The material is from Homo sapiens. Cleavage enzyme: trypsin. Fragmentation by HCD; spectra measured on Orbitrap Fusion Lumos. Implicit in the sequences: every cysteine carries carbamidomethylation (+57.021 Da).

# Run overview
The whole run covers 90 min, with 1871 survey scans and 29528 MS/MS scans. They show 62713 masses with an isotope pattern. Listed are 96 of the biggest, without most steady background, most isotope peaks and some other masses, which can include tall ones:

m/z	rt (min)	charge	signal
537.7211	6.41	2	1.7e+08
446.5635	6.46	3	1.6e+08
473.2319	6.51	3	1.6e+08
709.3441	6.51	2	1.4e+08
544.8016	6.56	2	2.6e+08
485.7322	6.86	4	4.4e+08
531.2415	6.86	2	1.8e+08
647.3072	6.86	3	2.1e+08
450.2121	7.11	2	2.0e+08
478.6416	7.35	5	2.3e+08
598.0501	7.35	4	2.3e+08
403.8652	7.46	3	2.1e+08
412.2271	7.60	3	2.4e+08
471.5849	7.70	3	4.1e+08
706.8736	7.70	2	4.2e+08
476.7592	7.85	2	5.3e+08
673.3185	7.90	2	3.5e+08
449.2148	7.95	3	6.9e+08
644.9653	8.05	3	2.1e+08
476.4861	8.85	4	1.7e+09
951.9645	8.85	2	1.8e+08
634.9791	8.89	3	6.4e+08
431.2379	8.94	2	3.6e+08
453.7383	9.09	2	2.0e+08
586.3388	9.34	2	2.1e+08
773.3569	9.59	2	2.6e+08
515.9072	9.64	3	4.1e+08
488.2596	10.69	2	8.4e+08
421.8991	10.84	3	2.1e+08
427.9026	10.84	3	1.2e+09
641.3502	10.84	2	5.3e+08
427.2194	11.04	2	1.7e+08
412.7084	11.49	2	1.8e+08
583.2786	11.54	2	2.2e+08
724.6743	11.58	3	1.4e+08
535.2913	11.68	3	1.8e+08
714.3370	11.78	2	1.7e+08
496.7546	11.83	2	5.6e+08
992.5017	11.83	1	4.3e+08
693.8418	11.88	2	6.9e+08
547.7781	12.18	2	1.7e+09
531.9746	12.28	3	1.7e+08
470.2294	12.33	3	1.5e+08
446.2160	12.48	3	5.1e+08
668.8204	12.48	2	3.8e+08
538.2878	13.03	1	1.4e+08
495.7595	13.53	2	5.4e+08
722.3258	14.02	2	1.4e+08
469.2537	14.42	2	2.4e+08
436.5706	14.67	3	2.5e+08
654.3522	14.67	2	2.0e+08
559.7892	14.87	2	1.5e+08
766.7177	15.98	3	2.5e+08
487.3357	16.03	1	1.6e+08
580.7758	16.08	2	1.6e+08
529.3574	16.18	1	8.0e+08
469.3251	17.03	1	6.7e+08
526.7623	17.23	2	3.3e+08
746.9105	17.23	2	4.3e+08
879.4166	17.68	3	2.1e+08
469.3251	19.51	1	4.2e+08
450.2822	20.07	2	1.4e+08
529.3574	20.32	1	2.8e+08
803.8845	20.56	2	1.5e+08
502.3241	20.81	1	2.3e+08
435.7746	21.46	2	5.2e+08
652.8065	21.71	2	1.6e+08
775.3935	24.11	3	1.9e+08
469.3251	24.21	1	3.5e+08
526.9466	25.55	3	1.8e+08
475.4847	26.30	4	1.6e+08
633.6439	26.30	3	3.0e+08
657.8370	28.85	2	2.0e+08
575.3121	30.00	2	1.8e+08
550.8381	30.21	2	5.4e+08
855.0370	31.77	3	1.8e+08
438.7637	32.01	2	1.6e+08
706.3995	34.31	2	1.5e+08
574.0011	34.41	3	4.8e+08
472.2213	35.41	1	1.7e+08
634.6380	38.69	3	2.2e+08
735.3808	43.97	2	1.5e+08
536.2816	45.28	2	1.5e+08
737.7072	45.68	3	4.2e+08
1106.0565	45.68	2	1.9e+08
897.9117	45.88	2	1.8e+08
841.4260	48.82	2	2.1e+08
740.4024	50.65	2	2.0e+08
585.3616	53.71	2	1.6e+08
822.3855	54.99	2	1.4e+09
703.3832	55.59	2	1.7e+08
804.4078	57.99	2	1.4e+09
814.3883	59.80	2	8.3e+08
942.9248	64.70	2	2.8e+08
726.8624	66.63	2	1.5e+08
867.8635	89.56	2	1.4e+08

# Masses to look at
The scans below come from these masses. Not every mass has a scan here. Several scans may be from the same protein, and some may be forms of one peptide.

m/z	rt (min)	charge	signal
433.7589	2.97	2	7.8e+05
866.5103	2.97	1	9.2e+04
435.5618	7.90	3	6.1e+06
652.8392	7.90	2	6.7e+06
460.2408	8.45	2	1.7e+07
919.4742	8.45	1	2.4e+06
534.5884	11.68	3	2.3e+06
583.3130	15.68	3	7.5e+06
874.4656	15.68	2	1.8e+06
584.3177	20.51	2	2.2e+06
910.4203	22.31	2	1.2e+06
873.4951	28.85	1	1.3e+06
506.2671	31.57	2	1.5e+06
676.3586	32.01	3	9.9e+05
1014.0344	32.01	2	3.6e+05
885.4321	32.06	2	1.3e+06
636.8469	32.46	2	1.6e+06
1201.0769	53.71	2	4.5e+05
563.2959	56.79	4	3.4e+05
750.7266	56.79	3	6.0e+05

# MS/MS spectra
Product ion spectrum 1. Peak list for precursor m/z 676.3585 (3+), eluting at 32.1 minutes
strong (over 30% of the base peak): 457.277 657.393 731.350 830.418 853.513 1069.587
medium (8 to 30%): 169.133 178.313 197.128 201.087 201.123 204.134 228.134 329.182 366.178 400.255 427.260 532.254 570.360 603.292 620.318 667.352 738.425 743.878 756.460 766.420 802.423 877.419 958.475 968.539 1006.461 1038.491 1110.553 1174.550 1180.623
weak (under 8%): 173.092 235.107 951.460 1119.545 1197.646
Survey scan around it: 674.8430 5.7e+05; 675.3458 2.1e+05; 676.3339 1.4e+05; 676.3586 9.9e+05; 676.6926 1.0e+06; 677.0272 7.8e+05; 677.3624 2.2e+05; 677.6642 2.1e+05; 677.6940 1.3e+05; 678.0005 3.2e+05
Putative peptide: RM[Oxidation]LDAQVQTDPVSIGPVGK [99%]
From: Breast carcinoma-amplified sequence 1 (BCAS1, O75363)
Marked peaks: {"204.134": "y2+", "400.255": "y4+", "457.277": "y5+", "570.360": "y6+", "657.393": "y7+", "756.460": "y8+", "853.513": "y9+", "427.260": "y9++", "968.539": "y10+", "1069.587": "y11+", "1197.646": "y12+", "532.254": "b4+", "603.292": "b5+", "731.350": "b6+", "366.178": "b6++", "830.418": "b7+", "958.475": "b8+", "1174.550": "b10+", "1180.623": "y12-NH3+", "667.352": "b6-CH4SO+", "766.420": "b7-CH4SO+", "1110.553": "b10-CH4SO+", "802.423": "a7+", "169.133": "int(PV-CO)", "197.128": "int(PV)", "201.123": "int(SI)", "228.134": "int(QV)", "329.182": "int(VQT)"}

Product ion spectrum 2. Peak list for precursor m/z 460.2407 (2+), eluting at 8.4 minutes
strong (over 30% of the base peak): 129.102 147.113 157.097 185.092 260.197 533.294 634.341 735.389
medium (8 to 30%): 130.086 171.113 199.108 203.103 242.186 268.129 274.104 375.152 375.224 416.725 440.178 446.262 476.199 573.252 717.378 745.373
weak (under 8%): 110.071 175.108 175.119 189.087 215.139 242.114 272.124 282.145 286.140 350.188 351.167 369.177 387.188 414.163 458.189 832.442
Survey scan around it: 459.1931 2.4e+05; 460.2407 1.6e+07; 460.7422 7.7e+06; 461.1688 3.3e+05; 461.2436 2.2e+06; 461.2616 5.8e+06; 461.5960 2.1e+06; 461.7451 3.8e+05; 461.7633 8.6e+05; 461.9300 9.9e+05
Putative peptide: SPTTSADLK [99%]
From: Breast carcinoma-amplified sequence 1 (BCAS1, O75363)
Marked peaks: {"147.113": "y1+", "260.197": "y2+", "375.224": "y3+", "446.262": "y4+", "533.294": "y5+", "634.341": "y6+", "735.389": "y7+", "832.442": "y8+", "416.725": "y8++", "185.092": "b2+", "286.140": "b3+", "387.188": "b4+", "129.102": "y1-H2O+", "130.086": "y1-NH3+", "242.186": "y2-H2O+", "717.378": "y7-H2O+", "268.129": "b3-H2O+", "369.177": "b4-H2O+", "157.097": "a2+", "171.113": "int(PT-CO)", "175.108": "int(TT-CO)", "189.087": "int(TS)", "199.108": "int(PT)", "203.103": "int(TT)", "274.104": "int(SAD)", "375.152": "int(TSAD)", "573.252": "int(PTTSAD)"}

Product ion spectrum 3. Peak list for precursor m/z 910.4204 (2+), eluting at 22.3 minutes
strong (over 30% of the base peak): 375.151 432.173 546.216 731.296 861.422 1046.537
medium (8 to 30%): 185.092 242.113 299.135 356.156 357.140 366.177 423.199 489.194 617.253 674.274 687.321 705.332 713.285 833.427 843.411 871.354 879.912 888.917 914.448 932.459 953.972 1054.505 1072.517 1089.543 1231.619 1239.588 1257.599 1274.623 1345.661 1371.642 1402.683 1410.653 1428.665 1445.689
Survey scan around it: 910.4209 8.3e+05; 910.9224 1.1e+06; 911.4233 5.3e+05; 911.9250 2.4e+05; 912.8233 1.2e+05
Putative peptide: none found

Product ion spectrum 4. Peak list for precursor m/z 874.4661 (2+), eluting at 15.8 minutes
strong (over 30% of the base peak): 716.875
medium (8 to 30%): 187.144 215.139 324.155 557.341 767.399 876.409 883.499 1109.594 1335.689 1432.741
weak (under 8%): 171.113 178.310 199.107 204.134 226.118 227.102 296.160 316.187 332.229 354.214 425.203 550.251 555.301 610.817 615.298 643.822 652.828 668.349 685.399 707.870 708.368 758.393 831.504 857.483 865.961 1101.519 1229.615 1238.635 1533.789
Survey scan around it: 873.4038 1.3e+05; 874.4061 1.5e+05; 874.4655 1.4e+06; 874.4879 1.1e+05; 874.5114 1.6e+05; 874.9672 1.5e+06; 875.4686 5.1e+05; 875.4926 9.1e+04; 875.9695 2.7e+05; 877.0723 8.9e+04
Putative peptide: TITPPEPEPTGAPQKGK [99%]
From: Breast carcinoma-amplified sequence 1 (BCAS1, O75363)
Marked peaks: {"204.134": "y2+", "332.229": "y3+", "557.341": "y5+", "685.399": "y7+", "883.499": "y9+", "1109.594": "y11+", "555.301": "y11++", "1238.635": "y12+", "1335.689": "y13+", "668.349": "y13++", "1432.741": "y14+", "716.875": "y14++", "1533.789": "y15+", "767.399": "y15++", "215.139": "b2+", "316.187": "b3+", "610.817": "y12-H2O++", "707.870": "y14-H2O++", "708.368": "y14-NH3++", "758.393": "y15-H2O++", "187.144": "a2+", "171.113": "int(TP-CO)", "199.107": "int(TP)", "226.118": "int(PQ)", "227.102": "int(PE)", "296.160": "int(TPP)", "324.155": "int(PPE)", "354.214": "int(PQK)", "425.203": "int(TPPE)", "550.251": "int(PPEPE)"}

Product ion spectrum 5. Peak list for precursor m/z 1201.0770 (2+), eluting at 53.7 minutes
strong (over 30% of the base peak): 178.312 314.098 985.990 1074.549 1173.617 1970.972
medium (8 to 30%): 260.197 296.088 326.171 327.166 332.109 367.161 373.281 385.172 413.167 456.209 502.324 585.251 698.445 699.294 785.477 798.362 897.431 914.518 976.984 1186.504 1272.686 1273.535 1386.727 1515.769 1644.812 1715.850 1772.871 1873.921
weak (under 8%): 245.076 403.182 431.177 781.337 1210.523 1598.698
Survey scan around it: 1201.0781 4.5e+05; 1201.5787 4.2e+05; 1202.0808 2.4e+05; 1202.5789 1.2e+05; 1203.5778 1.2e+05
Putative peptide: EDSVPTGAEENVVCESPVEIIK [99%]
From: Breast carcinoma-amplified sequence 1 (BCAS1, O75363)
Marked peaks: {"260.197": "y2+", "373.281": "y3+", "502.324": "y4+", "698.445": "y6+", "785.477": "y7+", "914.518": "y8+", "1074.549": "y9+", "1173.617": "y10+", "1272.686": "y11+", "1386.727": "y12+", "1515.769": "y13+", "1644.812": "y14+", "1715.850": "y15+", "1772.871": "y16+", "1873.921": "y17+", "1970.972": "y18+", "985.990": "y18++", "245.076": "b2+", "332.109": "b3+", "431.177": "b4+", "976.984": "y18-H2O++", "314.098": "b3-H2O+", "413.167": "b4-H2O+", "1210.523": "b12-H2O+", "403.182": "a4+", "326.171": "int(PVE)", "327.166": "int(PTGA)", "456.209": "int(PTGAE)", "585.251": "int(PTGAEE)"}

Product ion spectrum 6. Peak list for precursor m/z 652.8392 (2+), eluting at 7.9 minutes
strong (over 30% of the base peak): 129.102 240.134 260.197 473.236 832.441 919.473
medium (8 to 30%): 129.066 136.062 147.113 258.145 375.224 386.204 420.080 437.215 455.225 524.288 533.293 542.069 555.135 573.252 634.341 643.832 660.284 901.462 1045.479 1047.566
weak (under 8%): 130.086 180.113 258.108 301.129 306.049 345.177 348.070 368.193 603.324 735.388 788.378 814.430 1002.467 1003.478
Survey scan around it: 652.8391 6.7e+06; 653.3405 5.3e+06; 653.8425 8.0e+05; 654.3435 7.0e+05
Against scan 2, this peptide measures about 385.20 Da heavier. The peaks in common include that scan's y1+, y2+, y3+, y5+, y6+, y7+ and y8+.
Putative peptide: GAEKSPTTSADLK [99%]
From: Breast carcinoma-amplified sequence 1 (BCAS1, O75363)
Marked peaks: {"147.113": "y1+", "260.197": "y2+", "375.224": "y3+", "533.293": "y5+", "634.341": "y6+", "735.388": "y7+", "832.441": "y8+", "919.473": "y9+", "1047.566": "y10+", "524.288": "y10++", "129.066": "b2+", "258.108": "b3+", "386.204": "b4+", "473.236": "b5+", "1045.479": "b11+", "129.102": "y1-H2O+", "130.086": "y1-NH3+", "814.430": "y8-H2O+", "901.462": "y9-H2O+", "455.225": "b5-H2O+", "643.832": "precursor-H2O++", "240.134": "int(EK-H2O)", "258.145": "int(EK)", "345.177": "int(EKS)", "573.252": "int(PTTSAD)"}

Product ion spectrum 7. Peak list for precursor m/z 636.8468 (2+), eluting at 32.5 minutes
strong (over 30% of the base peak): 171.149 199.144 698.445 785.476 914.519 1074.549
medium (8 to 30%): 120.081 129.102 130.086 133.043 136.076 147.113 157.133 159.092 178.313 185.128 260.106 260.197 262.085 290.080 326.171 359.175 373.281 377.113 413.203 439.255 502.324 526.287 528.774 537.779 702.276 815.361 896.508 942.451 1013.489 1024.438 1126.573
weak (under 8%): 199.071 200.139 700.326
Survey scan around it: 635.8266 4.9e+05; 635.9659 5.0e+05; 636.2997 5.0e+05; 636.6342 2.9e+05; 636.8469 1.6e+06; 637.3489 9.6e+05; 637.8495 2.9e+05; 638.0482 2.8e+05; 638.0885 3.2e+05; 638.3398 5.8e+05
Against scan 5, this peptide measures about 1128.46 Da lighter. Recurring here: scan 5's y2+, y3+, y4+, y6+, y7+, y8+ and y9+.
Putative peptide: VVCESPVEIIK [99%]
From: Breast carcinoma-amplified sequence 1 (BCAS1, O75363)
Marked peaks: {"147.113": "y1+", "260.197": "y2+", "373.281": "y3+", "502.324": "y4+", "698.445": "y6+", "785.476": "y7+", "914.519": "y8+", "1074.549": "y9+", "537.779": "y9++", "199.144": "b2+", "359.175": "b3+", "1013.489": "b9+", "1126.573": "b10+", "129.102": "y1-H2O+", "130.086": "y1-NH3+", "896.508": "y8-H2O+", "528.774": "y9-H2O++", "171.149": "a2+", "260.106": "int(VC)", "262.085": "int(CE-CO)", "290.080": "int(CE)", "326.171": "int(PVE)", "377.113": "int(CES)", "413.203": "int(ESPV)", "439.255": "int(PVEI)", "133.043": "imm. C(cam)"}

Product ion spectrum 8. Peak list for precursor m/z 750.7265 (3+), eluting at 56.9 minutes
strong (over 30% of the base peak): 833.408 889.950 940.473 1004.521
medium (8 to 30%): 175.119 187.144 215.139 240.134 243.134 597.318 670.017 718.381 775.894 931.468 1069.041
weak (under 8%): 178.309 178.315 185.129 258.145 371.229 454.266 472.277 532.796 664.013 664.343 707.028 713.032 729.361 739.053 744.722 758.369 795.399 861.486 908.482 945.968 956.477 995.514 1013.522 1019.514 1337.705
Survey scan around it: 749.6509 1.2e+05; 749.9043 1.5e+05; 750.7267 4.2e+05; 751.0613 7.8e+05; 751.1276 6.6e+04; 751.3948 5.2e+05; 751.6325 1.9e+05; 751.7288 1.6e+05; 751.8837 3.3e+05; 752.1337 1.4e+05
Putative peptide: LEKTIDDLEERLYSQLER [99%]
From: a variant or close relative of Isoform 2 of Tropomyosin alpha-3 chain (TPM3, P06753-2)
Marked peaks: {"175.119": "y1+", "795.399": "y6+", "908.482": "y7+", "532.796": "y8++", "597.318": "y9++", "718.381": "y11++", "775.894": "y12++", "833.408": "y13++", "889.950": "y14++", "940.473": "y15++", "1004.521": "y16++", "670.017": "y16+++", "1069.041": "y17++", "713.032": "y17+++", "243.134": "b2+", "371.229": "b3+", "472.277": "b4+", "931.468": "y15-H2O++", "995.514": "y16-H2O++", "454.266": "b4-H2O+", "215.139": "a2+", "744.722": "precursor-H2O+++", "240.134": "int(EK-H2O)", "258.145": "int(EK)"}

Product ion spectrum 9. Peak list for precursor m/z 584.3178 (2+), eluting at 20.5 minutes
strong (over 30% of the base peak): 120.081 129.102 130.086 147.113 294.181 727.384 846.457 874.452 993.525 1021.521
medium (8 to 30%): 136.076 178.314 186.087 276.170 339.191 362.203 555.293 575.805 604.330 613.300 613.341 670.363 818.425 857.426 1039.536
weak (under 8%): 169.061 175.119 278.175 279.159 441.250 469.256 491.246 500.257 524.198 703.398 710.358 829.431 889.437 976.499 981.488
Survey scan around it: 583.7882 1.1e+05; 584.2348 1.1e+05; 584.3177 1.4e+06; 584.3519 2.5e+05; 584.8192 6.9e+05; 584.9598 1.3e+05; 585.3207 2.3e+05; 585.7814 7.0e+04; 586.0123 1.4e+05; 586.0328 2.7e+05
Putative peptide: RQQSLGGFFK [99%]
From: Breast carcinoma-amplified sequence 1 (BCAS1, O75363)
Marked peaks: {"147.113": "y1+", "294.181": "y2+", "441.250": "y3+", "555.293": "y5+", "500.257": "b4+", "613.341": "b5+", "670.363": "b6+", "727.384": "b7+", "874.452": "b8+", "1021.521": "b9+", "129.102": "y1-H2O+", "130.086": "y1-NH3+", "276.170": "y2-H2O+", "710.358": "b7-NH3+", "857.426": "b8-NH3+", "846.457": "a8+", "993.525": "a9+", "575.805": "precursor-NH3++", "120.081": "imm. F"}

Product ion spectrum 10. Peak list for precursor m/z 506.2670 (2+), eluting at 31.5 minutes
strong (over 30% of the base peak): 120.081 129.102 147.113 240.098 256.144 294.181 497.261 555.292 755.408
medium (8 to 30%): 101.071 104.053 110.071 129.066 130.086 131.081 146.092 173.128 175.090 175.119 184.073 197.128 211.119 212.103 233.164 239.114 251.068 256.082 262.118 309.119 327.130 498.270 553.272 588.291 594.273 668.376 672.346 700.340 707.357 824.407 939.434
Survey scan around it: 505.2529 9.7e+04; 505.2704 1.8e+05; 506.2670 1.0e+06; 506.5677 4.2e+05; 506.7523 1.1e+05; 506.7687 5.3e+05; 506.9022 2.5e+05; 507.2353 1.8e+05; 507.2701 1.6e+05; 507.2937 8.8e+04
Relative to scan 9, this peptide measures about 156.10 Da lighter. Recurring here: that scan's y1+, y2+ and y5+.
Putative peptide: QQSLGGFFK [99%]
From: Breast carcinoma-amplified sequence 1 (BCAS1, O75363)
Marked peaks: {"147.113": "y1+", "294.181": "y2+", "498.270": "y4+", "555.292": "y5+", "668.376": "y6+", "755.408": "y7+", "129.102": "y1-H2O+", "130.086": "y1-NH3+", "239.114": "b2-H2O+", "240.098": "b2-NH3+", "327.130": "b3-NH3+", "553.272": "b6-H2O+", "700.340": "b7-H2O+", "101.071": "a1+", "497.261": "precursor-H2O++", "262.118": "int(GGF)", "120.081": "imm. F"}

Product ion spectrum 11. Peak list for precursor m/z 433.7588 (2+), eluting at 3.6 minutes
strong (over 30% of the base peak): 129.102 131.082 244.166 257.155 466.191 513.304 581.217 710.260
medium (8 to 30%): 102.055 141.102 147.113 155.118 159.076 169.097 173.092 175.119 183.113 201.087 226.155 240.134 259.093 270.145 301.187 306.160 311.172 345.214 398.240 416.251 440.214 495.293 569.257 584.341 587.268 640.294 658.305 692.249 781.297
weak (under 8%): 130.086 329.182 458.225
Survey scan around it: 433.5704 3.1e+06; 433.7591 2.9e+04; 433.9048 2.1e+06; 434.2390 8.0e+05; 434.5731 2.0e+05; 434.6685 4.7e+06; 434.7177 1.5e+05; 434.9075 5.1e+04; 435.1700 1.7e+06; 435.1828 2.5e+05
Putative peptide: GLQGLPGPK [90%]
From: Collagen alpha-1(IV) chain (COL4A1, P02462)
Marked peaks: {"147.113": "y1+", "244.166": "y2+", "301.187": "y3+", "398.240": "y4+", "129.102": "y1-H2O+", "130.086": "y1-NH3+", "226.155": "y2-H2O+"}
Likely interfering peptide: KAEEEKAPATPK [z=3] - b3+ 329.182, y3+ 345.214, y4+ 416.251, b4+ 458.225, y5+ 513.304, y6+ 584.341, b5+ 587.268

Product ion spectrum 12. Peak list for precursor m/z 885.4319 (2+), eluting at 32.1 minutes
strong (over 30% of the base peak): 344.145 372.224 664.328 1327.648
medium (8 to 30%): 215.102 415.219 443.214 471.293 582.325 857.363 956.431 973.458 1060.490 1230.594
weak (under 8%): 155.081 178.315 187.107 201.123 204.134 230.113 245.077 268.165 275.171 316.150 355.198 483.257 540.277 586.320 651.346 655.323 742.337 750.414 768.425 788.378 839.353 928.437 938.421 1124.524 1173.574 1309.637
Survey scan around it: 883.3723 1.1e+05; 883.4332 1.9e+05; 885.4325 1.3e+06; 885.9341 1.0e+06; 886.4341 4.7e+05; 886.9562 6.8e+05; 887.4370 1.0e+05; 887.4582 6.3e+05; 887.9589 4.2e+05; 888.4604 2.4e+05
Putative peptide: VDEVPGLSGQSDDVPAGK [99%]
From: Breast carcinoma-amplified sequence 1 (BCAS1, O75363)
Marked peaks: {"204.134": "y2+", "275.171": "y3+", "372.224": "y4+", "471.293": "y5+", "586.320": "y6+", "788.378": "y8+", "973.458": "y10+", "1060.490": "y11+", "1173.574": "y12+", "1230.594": "y13+", "1327.648": "y14+", "664.328": "y14++", "215.102": "b2+", "344.145": "b3+", "443.214": "b4+", "355.198": "y4-NH3+", "956.431": "y10-NH3+", "1309.637": "y14-H2O+", "655.323": "y14-H2O++", "187.107": "a2+", "316.150": "a3+", "415.219": "a4+", "155.081": "int(PG)", "201.123": "int(LS)", "245.077": "int(DE)", "268.165": "int(PGL)", "540.277": "int(PGLSGQ)"}

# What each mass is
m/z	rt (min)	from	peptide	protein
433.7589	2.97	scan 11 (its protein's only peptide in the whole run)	GLQGLPGPK	COL4A1 (rests on one peptide)
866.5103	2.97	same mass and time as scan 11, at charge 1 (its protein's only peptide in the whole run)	GLQGLPGPK	COL4A1 (rests on one peptide)
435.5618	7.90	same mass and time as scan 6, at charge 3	GAEKSPTTSADLK	BCAS1
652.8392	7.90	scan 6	GAEKSPTTSADLK	BCAS1
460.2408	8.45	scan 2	SPTTSADLK	BCAS1
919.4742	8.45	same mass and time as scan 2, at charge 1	SPTTSADLK	BCAS1
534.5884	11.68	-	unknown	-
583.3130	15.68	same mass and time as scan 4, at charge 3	TITPPEPEPTGAPQKGK	BCAS1
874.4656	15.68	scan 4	TITPPEPEPTGAPQKGK	BCAS1
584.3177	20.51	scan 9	RQQSLGGFFK	BCAS1
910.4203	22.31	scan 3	unknown	-
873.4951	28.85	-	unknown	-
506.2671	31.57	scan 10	QQSLGGFFK	BCAS1
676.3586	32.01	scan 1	RM[Oxidation]LDAQVQTDPVSIGPVGK	BCAS1
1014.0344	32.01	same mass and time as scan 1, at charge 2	RM[Oxidation]LDAQVQTDPVSIGPVGK	BCAS1
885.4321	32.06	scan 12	VDEVPGLSGQSDDVPAGK	BCAS1
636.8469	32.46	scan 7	VVCESPVEIIK	BCAS1
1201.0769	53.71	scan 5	EDSVPTGAEENVVCESPVEIIK	BCAS1
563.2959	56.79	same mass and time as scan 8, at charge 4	LEKTIDDLEERLYSQLER	a variant or close relative of TPM3
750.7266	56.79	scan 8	LEKTIDDLEERLYSQLER	a variant or close relative of TPM3

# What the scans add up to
- Scans 1, 2, 4, 5, 6, 7, 9, 10 and 12: 9 peptides of Breast carcinoma-amplified sequence 1 (BCAS1, O75363). These scans cover residues 224-241, 310-322, 384-405, 480-496, 549-558 and 564-582 of its 584 residues.